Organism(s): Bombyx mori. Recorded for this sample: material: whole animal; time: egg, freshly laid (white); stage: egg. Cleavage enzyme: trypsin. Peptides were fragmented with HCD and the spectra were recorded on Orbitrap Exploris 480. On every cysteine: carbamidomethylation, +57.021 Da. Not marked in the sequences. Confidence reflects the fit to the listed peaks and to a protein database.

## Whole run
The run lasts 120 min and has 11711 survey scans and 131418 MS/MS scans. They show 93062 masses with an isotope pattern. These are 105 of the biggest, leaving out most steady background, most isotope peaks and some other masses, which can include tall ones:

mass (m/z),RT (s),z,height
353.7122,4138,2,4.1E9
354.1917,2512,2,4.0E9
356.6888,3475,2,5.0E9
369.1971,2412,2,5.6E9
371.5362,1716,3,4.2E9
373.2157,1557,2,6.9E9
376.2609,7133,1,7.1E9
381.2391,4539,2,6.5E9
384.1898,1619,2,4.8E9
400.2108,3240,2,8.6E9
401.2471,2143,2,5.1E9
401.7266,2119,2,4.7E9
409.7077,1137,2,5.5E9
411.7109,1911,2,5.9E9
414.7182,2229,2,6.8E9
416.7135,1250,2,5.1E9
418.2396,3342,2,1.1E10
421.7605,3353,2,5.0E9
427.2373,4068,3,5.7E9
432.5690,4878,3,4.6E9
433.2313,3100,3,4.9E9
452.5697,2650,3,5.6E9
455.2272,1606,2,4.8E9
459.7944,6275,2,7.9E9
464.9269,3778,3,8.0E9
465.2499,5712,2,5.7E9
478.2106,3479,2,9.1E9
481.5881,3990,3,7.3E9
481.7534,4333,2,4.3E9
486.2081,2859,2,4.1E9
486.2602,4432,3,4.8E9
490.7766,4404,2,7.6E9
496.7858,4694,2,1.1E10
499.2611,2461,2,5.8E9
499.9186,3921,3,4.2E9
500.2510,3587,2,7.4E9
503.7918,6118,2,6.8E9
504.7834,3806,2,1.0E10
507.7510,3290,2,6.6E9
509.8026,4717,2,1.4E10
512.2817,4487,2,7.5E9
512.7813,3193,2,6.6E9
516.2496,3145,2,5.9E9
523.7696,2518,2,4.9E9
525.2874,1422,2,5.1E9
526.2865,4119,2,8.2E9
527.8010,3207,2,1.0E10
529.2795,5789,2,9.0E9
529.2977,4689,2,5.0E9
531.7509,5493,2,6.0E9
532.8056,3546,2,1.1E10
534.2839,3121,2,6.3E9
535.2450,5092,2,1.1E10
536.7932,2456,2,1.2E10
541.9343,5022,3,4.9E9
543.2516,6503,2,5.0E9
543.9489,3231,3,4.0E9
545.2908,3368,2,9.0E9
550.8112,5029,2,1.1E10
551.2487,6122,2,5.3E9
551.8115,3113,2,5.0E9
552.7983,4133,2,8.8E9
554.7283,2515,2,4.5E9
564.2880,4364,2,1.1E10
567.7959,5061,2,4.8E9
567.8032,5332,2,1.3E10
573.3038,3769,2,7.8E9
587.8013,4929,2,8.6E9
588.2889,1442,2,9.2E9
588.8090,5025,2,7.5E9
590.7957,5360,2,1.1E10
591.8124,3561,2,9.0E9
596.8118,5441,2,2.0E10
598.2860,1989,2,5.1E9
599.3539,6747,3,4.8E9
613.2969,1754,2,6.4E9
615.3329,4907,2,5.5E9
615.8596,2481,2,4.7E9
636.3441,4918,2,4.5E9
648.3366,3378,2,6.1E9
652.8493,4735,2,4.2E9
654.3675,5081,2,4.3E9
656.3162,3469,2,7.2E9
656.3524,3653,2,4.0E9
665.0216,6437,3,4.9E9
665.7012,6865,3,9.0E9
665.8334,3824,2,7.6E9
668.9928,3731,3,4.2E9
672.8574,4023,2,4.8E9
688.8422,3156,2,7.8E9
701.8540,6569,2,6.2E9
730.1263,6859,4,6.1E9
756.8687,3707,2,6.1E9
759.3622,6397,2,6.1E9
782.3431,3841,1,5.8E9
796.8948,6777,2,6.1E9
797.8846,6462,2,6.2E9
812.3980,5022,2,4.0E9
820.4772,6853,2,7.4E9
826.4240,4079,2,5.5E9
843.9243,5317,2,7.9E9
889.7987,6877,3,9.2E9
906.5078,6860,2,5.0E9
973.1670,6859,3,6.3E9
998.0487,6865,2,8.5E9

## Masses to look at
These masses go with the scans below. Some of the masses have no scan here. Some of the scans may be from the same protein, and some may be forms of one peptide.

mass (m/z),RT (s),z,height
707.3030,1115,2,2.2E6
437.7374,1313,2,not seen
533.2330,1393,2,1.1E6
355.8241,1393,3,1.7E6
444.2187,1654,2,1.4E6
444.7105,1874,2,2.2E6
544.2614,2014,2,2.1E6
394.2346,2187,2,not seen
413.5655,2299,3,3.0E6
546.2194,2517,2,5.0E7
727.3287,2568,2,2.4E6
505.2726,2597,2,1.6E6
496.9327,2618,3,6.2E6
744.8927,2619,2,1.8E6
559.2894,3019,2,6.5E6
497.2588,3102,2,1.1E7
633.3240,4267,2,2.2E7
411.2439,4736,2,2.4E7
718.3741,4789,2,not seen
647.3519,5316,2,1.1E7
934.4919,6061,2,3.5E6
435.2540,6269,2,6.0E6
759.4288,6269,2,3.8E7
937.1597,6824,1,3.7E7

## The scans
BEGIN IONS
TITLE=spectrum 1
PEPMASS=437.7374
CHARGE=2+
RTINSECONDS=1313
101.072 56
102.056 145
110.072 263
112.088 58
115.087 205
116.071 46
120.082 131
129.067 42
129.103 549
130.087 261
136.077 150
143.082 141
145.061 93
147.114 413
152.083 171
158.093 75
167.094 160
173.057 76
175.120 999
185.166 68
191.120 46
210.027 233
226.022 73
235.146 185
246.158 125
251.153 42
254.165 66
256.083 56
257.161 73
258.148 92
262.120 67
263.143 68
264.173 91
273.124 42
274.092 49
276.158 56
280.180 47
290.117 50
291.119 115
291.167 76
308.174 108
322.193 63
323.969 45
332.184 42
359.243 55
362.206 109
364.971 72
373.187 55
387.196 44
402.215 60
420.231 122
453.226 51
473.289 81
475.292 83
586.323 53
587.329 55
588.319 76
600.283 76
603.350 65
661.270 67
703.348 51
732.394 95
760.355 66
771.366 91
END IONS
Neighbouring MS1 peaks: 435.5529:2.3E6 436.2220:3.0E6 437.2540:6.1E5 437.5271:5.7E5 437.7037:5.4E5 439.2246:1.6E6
Leading candidate: AAEQLAGSK
Certainty: 99%
From: Pyruvate dehydrogenase E1 component subunit beta (733134, A0A8R2GB13)
Peaks accounted for:
ion	m/z
imm Q	101.07
imm E	102.06
a2	115.09
y1-H2O	129.10
y1-NH3	130.09
b2	143.08
y1	147.11
y3	291.17
y4	362.21
y8^2	402.22
y5	475.29
y6-NH3	586.32
y6	603.35
y7	732.39

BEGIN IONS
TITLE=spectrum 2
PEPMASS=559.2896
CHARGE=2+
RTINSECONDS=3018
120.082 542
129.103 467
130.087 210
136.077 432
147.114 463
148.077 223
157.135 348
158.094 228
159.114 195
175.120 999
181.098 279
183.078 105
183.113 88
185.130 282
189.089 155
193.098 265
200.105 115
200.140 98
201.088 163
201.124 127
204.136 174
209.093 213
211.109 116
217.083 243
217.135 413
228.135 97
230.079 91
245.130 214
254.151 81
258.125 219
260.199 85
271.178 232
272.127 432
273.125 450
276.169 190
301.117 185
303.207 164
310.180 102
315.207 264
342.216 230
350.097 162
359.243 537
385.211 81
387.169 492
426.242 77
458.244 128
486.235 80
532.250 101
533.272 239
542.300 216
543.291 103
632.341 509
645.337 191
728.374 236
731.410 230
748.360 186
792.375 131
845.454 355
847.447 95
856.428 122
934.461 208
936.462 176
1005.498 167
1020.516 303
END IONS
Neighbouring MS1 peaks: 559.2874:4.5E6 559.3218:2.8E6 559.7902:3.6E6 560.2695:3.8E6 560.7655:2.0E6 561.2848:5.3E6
Leading candidate: unidentified

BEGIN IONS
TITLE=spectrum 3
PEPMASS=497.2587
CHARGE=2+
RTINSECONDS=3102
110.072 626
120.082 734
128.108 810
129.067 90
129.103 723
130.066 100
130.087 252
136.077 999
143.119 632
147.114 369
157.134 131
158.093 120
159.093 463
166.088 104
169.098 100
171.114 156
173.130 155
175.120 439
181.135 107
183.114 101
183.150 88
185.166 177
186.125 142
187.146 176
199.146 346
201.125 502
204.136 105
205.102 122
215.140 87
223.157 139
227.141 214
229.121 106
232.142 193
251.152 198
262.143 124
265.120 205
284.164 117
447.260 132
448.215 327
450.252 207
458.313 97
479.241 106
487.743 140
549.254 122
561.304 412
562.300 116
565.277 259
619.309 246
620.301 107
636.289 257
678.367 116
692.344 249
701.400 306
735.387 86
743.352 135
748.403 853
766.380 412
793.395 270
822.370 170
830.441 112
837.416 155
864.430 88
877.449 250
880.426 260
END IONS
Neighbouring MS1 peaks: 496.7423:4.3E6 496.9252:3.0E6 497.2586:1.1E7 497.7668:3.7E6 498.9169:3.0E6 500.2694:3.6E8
Leading candidate: LSTMLSEGR
Certainty: 99%
From: Actin-related protein 3 (A0A8R1WLE4)
Peaks accounted for:
ion	m/z
y1-NH3	158.09
a2	173.13
y1	175.12
b2-H2O	183.11
b2	201.13
y2	232.14
b3-H2O	284.16
y4	448.22
y5	561.30
y6	692.34
y7	793.40
y8	880.43

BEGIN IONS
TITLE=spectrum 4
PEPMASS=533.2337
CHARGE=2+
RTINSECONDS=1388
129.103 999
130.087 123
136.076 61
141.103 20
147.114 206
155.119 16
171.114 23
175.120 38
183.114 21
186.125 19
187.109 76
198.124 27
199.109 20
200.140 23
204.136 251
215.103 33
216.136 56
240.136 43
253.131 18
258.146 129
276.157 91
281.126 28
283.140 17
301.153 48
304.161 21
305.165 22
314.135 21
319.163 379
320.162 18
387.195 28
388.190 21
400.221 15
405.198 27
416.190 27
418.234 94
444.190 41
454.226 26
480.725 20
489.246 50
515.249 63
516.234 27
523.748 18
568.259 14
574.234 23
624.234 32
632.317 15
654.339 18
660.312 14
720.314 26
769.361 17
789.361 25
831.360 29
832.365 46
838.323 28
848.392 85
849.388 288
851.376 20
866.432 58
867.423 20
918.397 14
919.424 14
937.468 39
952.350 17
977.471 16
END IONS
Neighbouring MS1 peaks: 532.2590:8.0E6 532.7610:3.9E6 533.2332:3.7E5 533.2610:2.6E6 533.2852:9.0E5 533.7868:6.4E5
Leading candidate: LNDVDCSDK
Certainty: 90%
From: Immulectin (692630, Q7Z1E5)
Peaks accounted for:
ion	m/z
y1-H2O	129.10
y1-NH3	130.09
y1	147.11
a2	200.14
y5	624.23
y7	838.32
y8	952.35

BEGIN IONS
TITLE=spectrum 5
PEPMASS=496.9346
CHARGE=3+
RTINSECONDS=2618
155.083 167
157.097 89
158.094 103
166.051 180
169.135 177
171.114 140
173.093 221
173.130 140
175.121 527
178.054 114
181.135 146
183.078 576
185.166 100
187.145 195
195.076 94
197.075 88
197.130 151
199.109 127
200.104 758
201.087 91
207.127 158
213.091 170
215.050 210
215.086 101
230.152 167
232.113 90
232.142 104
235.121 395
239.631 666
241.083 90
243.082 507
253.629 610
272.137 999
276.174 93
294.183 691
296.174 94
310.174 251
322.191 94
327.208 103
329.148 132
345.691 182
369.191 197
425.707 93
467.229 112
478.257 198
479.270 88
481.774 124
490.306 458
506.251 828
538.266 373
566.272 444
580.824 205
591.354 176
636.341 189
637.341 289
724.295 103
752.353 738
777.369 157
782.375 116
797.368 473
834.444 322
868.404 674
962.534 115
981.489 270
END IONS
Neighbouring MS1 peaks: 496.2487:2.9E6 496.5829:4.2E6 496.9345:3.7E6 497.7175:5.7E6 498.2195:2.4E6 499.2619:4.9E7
Leading candidate: AQEPTKNETPVFK
Certainty: 90%
From: Immulectin (692630, Q7Z1E5)
Peaks accounted for:
ion	m/z
b2-NH3	183.08
y3^2	197.13
b2	200.10
y2-H2O	276.17
y2	294.18
int(PTK)	327.21
b3	329.15
y8^2	481.77
y4	490.31
y10^2	580.82
y5	591.35
y11-H2O^2	636.34
b6-H2O	637.34
y7	834.44
y8	962.53

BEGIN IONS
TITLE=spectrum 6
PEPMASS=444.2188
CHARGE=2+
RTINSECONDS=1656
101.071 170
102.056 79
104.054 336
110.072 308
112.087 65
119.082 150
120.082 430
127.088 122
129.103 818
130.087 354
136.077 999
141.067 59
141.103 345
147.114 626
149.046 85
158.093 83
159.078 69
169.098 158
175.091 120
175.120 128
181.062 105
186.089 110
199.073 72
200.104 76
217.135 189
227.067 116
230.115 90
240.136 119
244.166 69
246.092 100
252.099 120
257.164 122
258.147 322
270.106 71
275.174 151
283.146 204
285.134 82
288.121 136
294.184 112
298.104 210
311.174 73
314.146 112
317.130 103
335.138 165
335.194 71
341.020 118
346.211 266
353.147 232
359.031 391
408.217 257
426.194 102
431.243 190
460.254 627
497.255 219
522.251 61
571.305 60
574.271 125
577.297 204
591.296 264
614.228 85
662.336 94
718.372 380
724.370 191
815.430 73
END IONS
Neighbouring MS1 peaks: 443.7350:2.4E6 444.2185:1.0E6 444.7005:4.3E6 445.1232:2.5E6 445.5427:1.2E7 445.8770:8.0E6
Leading candidate: YFNQSTK
Certainty: 90%
From: CDP-diacylglycerol--inositol 3-phosphatidyltransferase (A0A8R2QYG4)
Peaks accounted for:
ion	m/z
imm Q	101.07
imm F	120.08
y1-H2O	129.10
y1-NH3	130.09
imm Y	136.08
y1	147.11
a2	283.15
y3	335.19
y5	577.30
y6	724.37

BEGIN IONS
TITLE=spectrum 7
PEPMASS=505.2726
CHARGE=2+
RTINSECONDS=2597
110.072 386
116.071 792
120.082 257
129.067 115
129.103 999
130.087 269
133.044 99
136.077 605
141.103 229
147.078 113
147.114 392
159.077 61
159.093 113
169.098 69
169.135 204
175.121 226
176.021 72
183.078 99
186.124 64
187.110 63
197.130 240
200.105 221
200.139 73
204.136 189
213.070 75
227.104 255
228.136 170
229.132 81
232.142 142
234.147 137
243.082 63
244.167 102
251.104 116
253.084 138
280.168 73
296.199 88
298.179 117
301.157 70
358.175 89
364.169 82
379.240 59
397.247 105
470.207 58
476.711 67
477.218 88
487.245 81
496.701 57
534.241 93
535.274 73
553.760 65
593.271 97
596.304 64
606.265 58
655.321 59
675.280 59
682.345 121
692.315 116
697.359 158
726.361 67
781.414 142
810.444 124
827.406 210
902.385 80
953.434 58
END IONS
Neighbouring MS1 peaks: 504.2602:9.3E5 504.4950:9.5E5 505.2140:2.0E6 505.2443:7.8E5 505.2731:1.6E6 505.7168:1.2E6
Leading candidate: AQITSSFQK
Certainty: 80%
Alternatives: anything else - 20%
From: GB1/RHD3-type G domain-containing protein (101742225, A0A8R1WMJ9), if the peptide is right
Peaks accounted for:
ion	m/z
imm F	120.08
y1-H2O	129.10
y1-NH3	130.09
y1	147.11
b2-NH3	183.08
b2	200.11
y5	596.30
y6	697.36
y7	810.44

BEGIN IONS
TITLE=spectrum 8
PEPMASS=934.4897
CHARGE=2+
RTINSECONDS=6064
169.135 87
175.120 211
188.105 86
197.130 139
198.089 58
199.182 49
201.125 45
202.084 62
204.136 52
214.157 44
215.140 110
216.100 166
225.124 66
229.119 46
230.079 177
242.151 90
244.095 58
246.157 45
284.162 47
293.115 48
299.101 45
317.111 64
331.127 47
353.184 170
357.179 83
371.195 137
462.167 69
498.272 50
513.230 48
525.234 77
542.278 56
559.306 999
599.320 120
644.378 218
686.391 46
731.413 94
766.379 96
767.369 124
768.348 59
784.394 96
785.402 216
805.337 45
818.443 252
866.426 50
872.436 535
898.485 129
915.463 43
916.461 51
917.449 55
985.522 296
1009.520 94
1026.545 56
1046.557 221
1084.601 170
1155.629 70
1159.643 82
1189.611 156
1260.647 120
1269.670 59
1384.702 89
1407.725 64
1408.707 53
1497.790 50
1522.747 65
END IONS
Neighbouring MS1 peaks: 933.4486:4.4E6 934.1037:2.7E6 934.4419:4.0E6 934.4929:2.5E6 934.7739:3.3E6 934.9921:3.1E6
Leading candidate: EIQLDNAVLPTDPGMVR
Certainty: 99%
From: N-acetyl-glucosamine-6-phosphate isomerase (692994, Q2F5I1)
Peaks accounted for:
ion	m/z
y1	175.12
int(LD-CO)	201.13
int(IQ-CO)	214.16
a2	215.14
b2-H2O	225.12
int(LD)	229.12
int(IQ)	242.15
b3-H2O	353.18
int(QLD)	357.18
b3	371.20
y5-NH3	542.28
y5	559.31
b7-H2O	766.38
b7-NH3	767.37
b7	784.39
b8-NH3	866.43
y8	872.44
y9	985.52
y10	1084.60
y11	1155.63
y12	1269.67
y13	1384.70
y14	1497.79
Likely co-fragmented peptide: NDSPVYEYDVESNELIDSSPTSIAR, charge 3, m/z 934.10; its peaks: b2 230.08, y2 246.16, b3 317.11, y6 644.38, y7 731.41, b7 805.34, y8 818.44, y10 1046.56, y11 1159.64

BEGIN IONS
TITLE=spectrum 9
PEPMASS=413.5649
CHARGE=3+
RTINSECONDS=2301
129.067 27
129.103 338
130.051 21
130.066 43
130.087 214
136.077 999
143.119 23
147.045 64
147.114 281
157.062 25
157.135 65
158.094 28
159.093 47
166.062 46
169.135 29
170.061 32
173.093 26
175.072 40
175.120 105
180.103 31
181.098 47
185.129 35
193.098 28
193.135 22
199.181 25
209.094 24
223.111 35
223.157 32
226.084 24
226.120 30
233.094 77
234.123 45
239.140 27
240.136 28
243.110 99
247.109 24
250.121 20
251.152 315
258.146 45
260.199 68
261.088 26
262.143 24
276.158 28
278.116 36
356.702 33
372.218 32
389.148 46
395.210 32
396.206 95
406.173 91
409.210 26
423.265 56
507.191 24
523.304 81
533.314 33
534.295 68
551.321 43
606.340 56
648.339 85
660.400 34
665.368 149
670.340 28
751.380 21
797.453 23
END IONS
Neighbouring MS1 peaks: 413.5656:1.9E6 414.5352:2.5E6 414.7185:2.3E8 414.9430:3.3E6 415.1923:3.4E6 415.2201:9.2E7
Leading candidate: LAEQHTIAVEK
Certainty: 99%
From: Ribosomal RNA-processing protein 43 (A0A8R2ALX0)
Peaks accounted for:
ion	m/z
y1-H2O	129.10
y2-NH3^2	130.07
y1-NH3	130.09
y1	147.11
a2	157.14
b2	185.13
y2-H2O	258.15
y2	276.16
y6	660.40
y7	797.45

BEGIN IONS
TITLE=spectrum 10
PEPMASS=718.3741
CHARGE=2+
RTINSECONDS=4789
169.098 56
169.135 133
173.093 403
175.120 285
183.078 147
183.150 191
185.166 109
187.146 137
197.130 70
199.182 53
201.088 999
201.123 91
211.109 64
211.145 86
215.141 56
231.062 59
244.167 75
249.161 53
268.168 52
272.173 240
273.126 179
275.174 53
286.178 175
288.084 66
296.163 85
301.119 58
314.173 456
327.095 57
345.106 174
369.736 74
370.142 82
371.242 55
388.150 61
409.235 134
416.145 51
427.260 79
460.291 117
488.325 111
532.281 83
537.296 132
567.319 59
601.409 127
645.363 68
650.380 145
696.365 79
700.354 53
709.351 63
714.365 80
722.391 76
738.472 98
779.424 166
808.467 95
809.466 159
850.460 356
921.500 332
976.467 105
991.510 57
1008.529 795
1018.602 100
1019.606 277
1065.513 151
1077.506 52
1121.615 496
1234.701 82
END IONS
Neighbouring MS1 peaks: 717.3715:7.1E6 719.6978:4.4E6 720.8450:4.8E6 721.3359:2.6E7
Leading candidate: TIRPMDFDTIAR
Certainty: 90%
From: Pyruvate dehydrogenase E1 component subunit beta (733134, A0A8R2GB13)
Peaks accounted for:
ion	m/z
y1	175.12
a2	187.15
b2-H2O	197.13
b2	215.14
b3	371.24
y4	460.29
b6	714.37
y6	722.39
b8	976.47
y9	1065.51
b9	1077.51

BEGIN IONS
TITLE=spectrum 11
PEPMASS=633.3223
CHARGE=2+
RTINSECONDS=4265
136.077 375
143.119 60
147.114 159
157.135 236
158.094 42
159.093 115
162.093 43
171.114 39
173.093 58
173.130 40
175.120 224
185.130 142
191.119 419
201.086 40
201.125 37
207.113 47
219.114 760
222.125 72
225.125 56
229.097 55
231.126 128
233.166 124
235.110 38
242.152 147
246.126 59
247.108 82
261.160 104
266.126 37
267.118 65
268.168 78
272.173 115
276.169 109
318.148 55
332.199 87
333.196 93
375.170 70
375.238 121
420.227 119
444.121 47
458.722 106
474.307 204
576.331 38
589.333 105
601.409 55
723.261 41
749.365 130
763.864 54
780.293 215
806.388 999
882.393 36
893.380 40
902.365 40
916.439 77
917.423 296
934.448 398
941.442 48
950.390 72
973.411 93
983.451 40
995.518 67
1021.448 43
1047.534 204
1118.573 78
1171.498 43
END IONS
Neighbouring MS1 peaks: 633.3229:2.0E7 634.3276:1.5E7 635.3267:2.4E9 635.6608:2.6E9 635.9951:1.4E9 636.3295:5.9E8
Leading candidate: FALQGCDVVTR
Certainty: 99%
From: Immulectin (692630, Q7Z1E5)
Peaks accounted for:
ion	m/z
int(AL-CO)	157.14
y1-NH3	158.09
int(VT-CO)	173.13
y1	175.12
int(AL)	185.13
a2	191.12
int(VT)	201.13
b2	219.11
int(LQ)	242.15
y2	276.17
b3	332.20
y3	375.24
y8-H2O^2	458.72
y4	474.31
y5	589.33
y6	749.37
y7	806.39
y8-H2O	916.44
y8-NH3	917.42
y8	934.45
y9	1047.53
y10	1118.57

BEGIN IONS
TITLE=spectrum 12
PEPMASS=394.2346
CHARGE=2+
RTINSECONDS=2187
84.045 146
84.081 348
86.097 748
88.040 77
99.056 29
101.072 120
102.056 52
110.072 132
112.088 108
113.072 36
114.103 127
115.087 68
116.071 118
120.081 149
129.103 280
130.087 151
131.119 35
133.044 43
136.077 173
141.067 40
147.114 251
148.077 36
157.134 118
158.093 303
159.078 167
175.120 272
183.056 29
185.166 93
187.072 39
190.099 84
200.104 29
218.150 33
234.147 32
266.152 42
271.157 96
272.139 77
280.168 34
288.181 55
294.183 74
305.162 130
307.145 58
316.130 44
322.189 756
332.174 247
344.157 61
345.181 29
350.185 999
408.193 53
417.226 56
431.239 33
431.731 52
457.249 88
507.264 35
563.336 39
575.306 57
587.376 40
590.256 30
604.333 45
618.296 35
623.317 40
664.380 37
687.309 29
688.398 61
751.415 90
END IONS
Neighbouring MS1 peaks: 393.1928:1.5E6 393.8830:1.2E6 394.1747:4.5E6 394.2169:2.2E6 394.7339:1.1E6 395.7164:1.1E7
Leading candidate: VLEEVAK
Certainty: 85%
Alternatives: VIEEVAK - 5%
Leucine and isoleucine cannot be told apart here.
From: Vacuolar ATP synthase subunit S1 (101741915, A0A8R2M6D9)
Fragments explained for the leading candidate:
ion	m/z
imm E-H2O	84.05
imm K-NH3	84.08
imm L/I	86.10
imm E	102.06
y1-H2O	129.10
y1-NH3	130.09
y1	147.11
a2	185.17
y2	218.15
y5	575.31
y6	688.40

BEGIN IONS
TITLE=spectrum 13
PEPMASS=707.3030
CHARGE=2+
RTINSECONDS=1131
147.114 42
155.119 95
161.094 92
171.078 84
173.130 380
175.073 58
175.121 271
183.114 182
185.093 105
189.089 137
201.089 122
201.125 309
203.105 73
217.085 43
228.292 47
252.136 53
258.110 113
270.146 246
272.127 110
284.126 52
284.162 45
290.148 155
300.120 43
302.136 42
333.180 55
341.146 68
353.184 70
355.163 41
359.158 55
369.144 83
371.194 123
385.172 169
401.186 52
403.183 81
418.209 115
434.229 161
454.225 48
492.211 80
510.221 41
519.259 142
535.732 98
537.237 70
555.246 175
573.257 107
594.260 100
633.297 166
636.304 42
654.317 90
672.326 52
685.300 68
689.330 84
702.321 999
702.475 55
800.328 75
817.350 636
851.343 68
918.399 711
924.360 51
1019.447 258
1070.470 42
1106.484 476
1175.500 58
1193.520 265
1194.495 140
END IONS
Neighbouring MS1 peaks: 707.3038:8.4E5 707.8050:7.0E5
Leading candidate: no reliable match

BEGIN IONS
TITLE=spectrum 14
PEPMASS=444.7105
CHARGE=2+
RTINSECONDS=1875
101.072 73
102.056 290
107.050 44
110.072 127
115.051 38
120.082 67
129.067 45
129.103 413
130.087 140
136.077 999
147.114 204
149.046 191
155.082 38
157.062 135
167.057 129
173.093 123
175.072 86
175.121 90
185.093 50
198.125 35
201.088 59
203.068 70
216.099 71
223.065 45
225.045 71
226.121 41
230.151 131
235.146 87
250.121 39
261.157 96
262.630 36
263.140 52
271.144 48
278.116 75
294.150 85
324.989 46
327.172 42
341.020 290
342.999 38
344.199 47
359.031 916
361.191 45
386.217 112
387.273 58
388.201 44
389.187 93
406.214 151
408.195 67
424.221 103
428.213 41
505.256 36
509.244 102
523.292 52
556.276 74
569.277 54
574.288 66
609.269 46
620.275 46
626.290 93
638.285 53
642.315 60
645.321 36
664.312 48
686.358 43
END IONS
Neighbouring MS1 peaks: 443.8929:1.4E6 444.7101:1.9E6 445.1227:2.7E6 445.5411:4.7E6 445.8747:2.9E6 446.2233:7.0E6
Leading candidate: SDYVYNK
Certainty: 99%
From: Immulectin (692630, Q7Z1E5)
Peaks accounted for:
ion	m/z
y1-H2O	129.10
y1-NH3	130.09
imm Y	136.08
y1	147.11
a2	175.07
b2	203.07
y2	261.16
y3	424.22
y4	523.29
y5	686.36
Likely co-fragmented peptide: KYNYGAETNM[+15.9949]K, charge 3, m/z 445.54; its peaks: y2 294.15, b3 406.21, y3 408.20, y4 509.24, b4 569.28, y5 638.29

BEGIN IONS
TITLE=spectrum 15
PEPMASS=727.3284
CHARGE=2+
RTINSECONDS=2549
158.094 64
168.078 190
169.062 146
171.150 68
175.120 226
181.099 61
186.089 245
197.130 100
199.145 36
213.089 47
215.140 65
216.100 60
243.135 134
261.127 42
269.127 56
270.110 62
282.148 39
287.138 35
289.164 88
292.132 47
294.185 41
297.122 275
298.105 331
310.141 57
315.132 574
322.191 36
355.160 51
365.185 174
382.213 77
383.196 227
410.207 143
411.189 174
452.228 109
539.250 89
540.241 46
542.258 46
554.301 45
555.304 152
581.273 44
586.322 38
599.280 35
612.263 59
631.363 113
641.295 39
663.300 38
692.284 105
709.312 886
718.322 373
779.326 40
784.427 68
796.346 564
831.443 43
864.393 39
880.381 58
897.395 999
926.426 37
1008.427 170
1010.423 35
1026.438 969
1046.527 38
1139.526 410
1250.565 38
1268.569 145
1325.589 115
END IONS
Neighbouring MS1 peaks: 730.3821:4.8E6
Leading candidate: QGEIETSPCYNR
Certainty: 99%
From: Immulectin (692630, Q7Z1E5)
Peaks accounted for:
ion	m/z
a2	158.09
b2-H2O	168.08
b2-NH3	169.06
y1	175.12
b2	186.09
int(EI-CO)	215.14
int(EI)	243.14
a3	287.14
y2	289.16
b3-H2O	297.12
b3-NH3	298.11
b3	315.13
b4-H2O	410.21
b4-NH3	411.19
y3	452.23
b5-H2O	539.25
y4	612.26
y11^2	663.30
y5-NH3	692.28
y5	709.31
p-H2O^2	718.32
y6-NH3	779.33
y6	796.35
y7	897.40
y8-H2O	1008.43
y8	1026.44
y9	1139.53
y10-H2O	1250.57
y10	1268.57
y11	1325.59

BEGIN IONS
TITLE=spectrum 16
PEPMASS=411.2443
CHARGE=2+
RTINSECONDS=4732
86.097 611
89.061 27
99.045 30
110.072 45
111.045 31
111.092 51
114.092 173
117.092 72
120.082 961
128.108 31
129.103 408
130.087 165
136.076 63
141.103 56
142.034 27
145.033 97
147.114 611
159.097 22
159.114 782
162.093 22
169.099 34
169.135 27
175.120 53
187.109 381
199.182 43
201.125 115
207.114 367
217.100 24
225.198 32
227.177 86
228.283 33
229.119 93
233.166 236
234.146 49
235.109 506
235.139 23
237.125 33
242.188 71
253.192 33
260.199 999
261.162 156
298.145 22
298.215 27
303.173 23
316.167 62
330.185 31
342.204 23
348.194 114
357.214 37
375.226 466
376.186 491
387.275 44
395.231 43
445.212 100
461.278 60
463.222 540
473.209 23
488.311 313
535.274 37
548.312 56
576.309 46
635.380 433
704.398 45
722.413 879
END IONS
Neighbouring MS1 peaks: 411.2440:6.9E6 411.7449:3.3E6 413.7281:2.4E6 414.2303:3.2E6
Leading candidate: VSFIDIK
Certainty: 95%
From: Vacuolar ATP synthase subunit S1 (101741915, A0A8R2M6D9)
Peaks accounted for:
ion	m/z
imm L/I	86.10
imm F	120.08
y1-H2O	129.10
y1-NH3	130.09
y1	147.11
a2	159.11
b2-H2O	169.10
b2	187.11
int(ID-CO)	201.13
int(SF-CO)	207.11
int(SF-H2O)	217.10
int(ID)	229.12
int(FI-CO)	233.17
int(SF)	235.11
y2-H2O	242.19
y2	260.20
int(FI)	261.16
b3-H2O	316.17
int(SFI-H2O)	330.19
int(IDI)	342.20
int(SFI)	348.19
y3-H2O	357.21
y3	375.23
int(FID)	376.19
int(SFID)	463.22
y4	488.31
y5	635.38
y6-H2O	704.40
y6	722.41

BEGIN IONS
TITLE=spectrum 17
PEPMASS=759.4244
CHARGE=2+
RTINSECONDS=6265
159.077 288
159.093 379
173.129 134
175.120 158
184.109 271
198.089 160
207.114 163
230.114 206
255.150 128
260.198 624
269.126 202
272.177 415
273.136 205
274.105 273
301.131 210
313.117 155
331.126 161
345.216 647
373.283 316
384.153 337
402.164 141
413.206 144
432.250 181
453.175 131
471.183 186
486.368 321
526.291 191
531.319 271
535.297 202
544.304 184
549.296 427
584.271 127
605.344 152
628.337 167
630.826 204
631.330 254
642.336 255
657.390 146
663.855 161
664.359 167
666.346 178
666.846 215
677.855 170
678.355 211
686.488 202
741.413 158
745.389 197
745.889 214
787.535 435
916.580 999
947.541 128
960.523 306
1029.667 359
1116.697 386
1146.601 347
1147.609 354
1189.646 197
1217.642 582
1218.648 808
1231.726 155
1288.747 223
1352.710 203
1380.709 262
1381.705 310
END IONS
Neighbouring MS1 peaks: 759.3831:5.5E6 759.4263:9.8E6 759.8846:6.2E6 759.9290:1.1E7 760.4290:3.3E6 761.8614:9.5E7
Leading candidate: AGTGDSIETSILILK
Certainty: 75%
Alternatives: anything else - 25%
Peaks accounted for:
ion	m/z
b3	230.11
y2	260.20
b4-H2O	269.13
int(TGD)	274.11
int(GTGD)	331.13
y3	373.28
b5-H2O	384.15
b5	402.16
b6-H2O	471.18
y4	486.37
b7-H2O	584.27
y6	686.49
y7	787.54
y8	916.58
y9	1029.67
y10	1116.70
y11	1231.73
y12	1288.75

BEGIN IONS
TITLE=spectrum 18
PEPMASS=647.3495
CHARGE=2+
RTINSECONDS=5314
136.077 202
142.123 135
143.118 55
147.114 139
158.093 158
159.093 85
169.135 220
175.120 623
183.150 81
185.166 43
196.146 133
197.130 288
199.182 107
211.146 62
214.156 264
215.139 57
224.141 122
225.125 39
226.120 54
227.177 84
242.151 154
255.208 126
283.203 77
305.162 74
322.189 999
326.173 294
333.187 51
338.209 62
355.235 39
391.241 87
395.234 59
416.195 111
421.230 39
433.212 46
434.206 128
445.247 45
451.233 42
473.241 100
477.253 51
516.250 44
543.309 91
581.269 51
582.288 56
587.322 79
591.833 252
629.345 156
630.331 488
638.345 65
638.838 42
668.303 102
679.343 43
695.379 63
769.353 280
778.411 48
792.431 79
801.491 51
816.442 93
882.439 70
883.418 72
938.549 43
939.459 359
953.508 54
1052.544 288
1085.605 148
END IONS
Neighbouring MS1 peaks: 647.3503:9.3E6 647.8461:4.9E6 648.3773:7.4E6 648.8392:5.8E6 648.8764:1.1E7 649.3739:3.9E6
Leading candidate: QLIGITSFGSDR
Certainty: 99%
From: Peptidase S1 domain-containing protein (A0A8R2R116)
Peaks accounted for:
ion	m/z
y1-NH3	158.09
y1	175.12
a2	214.16
b2-H2O	224.14
b2-NH3	225.13
b2	242.15
b3-NH3	338.21
b3	355.24
b4-NH3	395.23
y4-H2O	416.20
y8-NH3^2	433.21
y4	434.21
y5	581.27
p-H2O^2	638.35
p-NH3^2	638.84
y6	668.30
y7	769.35
y8	882.44
y9	939.46
y10	1052.54

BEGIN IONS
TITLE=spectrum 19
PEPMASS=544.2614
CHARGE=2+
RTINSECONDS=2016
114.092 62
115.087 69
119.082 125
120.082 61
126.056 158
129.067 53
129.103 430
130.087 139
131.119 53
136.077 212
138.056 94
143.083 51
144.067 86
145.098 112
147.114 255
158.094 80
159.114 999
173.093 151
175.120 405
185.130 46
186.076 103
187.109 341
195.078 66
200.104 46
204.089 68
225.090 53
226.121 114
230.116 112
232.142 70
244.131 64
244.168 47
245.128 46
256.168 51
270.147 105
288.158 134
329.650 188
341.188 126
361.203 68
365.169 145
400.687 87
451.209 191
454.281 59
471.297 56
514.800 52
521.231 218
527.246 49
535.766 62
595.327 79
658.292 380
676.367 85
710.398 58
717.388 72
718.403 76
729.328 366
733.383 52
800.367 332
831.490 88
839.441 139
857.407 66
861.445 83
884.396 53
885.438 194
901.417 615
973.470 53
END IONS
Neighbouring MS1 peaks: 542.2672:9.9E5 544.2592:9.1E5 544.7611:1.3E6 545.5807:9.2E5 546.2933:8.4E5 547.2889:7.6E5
Leading candidate: SVTAAHCWR
Certainty: 99%
From: Peptidase S1 domain-containing protein (A0A8R2R116)
Peaks accounted for:
ion	m/z
int(AA-CO)	115.09
int(AA)	143.08
int(TA-CO)	145.10
y1-NH3	158.09
a2	159.11
int(TA)	173.09
y1	175.12
b2	187.11
int(TAA-H2O)	226.12
int(TAA)	244.13
b3-H2O	270.15
b3	288.16
y4^2	329.65
b4-H2O	341.19
y2	361.20
y5^2	365.17
y6^2	400.69
y7^2	451.21
y3	521.23
y4	658.29
y5	729.33
y6	800.37
y7-NH3	884.40
y7	901.42

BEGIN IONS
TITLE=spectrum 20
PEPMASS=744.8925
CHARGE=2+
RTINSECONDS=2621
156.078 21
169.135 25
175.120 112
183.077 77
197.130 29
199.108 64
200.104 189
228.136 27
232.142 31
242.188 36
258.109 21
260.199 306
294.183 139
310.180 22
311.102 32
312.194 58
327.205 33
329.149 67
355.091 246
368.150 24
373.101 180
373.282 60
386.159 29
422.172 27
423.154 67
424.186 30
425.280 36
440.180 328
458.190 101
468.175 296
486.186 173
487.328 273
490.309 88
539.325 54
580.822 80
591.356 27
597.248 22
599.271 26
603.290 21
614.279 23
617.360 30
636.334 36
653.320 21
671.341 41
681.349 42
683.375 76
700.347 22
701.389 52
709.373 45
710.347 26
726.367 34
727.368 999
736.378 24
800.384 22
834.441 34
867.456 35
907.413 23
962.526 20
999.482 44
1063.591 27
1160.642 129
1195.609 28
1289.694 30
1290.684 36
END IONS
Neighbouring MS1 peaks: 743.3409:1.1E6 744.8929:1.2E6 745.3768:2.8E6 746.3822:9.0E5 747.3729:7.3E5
The same neutral mass as scan 5, at another charge and at about the same time. Shared peaks include that scan's b2, b3, y2, y4, y5, y7, y8 and y10^2.
Leading candidate: AQEPTKNETPVFK
Certainty: 99%
From: Immulectin (692630, Q7Z1E5)
Peaks accounted for:
ion	m/z
b2-NH3	183.08
b2	200.10
y2	294.18
int(PTK)	327.21
b3	329.15
y4	490.31
y10^2	580.82
y5	591.36
y11-H2O^2	636.33
int(PTKNET)	671.34
y12^2	709.37
p-NH3^2	736.38
y7	834.44
y8	962.53
b9	999.48
y9	1063.59
y10	1160.64
b11	1195.61
y11	1289.69

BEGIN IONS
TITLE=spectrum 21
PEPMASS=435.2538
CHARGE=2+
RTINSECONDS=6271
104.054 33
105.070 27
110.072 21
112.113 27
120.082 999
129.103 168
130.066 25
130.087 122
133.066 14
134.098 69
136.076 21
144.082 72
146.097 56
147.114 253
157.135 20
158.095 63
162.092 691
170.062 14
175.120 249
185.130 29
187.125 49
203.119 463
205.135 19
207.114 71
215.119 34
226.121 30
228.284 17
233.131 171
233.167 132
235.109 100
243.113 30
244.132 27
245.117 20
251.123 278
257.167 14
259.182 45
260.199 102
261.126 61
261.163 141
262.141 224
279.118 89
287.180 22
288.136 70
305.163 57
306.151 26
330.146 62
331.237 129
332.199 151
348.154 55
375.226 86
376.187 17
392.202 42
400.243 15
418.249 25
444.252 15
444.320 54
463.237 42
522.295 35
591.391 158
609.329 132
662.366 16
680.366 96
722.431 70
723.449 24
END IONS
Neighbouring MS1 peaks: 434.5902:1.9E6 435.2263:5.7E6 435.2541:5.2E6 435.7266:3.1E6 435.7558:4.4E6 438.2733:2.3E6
Leading candidate: FMFIALK
Certainty: 99%
From: Vacuolar ATP synthase subunit S1 (101741915, A0A8R2M6D9)
Peaks accounted for:
ion	m/z
imm M	104.05
imm F	120.08
y1-H2O	129.10
y1-NH3	130.09
y1	147.11
a2	251.12
y2	260.20
b2	279.12
y3	331.24
int(FIA)	332.20
int(MFI)	392.20
y4	444.32
int(MFIA)	463.24
y5	591.39
y6	722.43

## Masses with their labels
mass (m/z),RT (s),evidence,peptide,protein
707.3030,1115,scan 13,unlabelled,-
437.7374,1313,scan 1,AAEQLAGSK,Pyruvate dehydrogenase E1 component subunit beta (A0A8R2GB13)
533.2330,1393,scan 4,LNDVDCSDK,Immulectin (Q7Z1E5)
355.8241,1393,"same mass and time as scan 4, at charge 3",LNDVDCSDK,Immulectin (Q7Z1E5)
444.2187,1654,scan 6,YFNQSTK,CDP-diacylglycerol--inositol 3-phosphatidyltransferase (A0A8R2QYG4)
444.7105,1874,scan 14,SDYVYNK,Immulectin (Q7Z1E5)
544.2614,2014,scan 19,SVTAAHCWR,Peptidase S1 domain-containing protein (A0A8R2R116)
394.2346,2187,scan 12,VLEEVAK,Vacuolar ATP synthase subunit S1 (A0A8R2M6D9)
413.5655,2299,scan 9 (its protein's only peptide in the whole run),LAEQHTIAVEK,Ribosomal RNA-processing protein 43 (A0A8R2ALX0) (rests on one peptide)
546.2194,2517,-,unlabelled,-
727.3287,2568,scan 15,QGEIETSPCYNR,Immulectin (Q7Z1E5)
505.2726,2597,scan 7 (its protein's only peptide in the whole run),AQITSSFQK (uncertain),"GB1/RHD3-type G domain-containing protein (A0A8R1WMJ9), if the peptide is right (rests on one peptide)"
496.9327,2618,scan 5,AQEPTKNETPVFK,Immulectin (Q7Z1E5)
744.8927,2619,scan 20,AQEPTKNETPVFK,Immulectin (Q7Z1E5)
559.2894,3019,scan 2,unlabelled,-
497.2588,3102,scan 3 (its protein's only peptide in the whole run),LSTMLSEGR,Actin-related protein 3 (A0A8R1WLE4) (rests on one peptide)
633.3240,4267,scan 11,FALQGCDVVTR,Immulectin (Q7Z1E5)
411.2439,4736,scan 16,VSFIDIK,Vacuolar ATP synthase subunit S1 (A0A8R2M6D9)
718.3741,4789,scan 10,TIRPMDFDTIAR,Pyruvate dehydrogenase E1 component subunit beta (A0A8R2GB13)
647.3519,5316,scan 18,QLIGITSFGSDR,Peptidase S1 domain-containing protein (A0A8R2R116)
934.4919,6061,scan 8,EIQLDNAVLPTDPGMVR,N-acetyl-glucosamine-6-phosphate isomerase (Q2F5I1)
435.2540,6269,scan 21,FMFIALK,Vacuolar ATP synthase subunit S1 (A0A8R2M6D9)
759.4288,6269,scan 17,AGTGDSIETSILILK (uncertain),-
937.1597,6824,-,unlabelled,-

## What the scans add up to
- Scans 1 and 10: 2 peptides of Pyruvate dehydrogenase E1 component subunit beta (733134, A0A8R2GB13). These scans cover residues 251-259 and 270-281 of its 367 residues.
- Scans 4, 5, 11, 14, 15 and 20: 5 peptides of Immulectin (692630, Q7Z1E5). These scans cover residues 27-33, 120-142, 237-249 and 288-296 of its 307 residues.
- Scans 12, 16 and 21: 3 peptides of Vacuolar ATP synthase subunit S1 (101741915, A0A8R2M6D9). These scans cover residues 110-116, 139-145 and 324-330 of its 402 residues.
- Scans 18 and 19: 2 peptides of Peptidase S1 domain-containing protein (A0A8R2R116). These scans cover residues 181-189 and 340-351 of its 375 residues.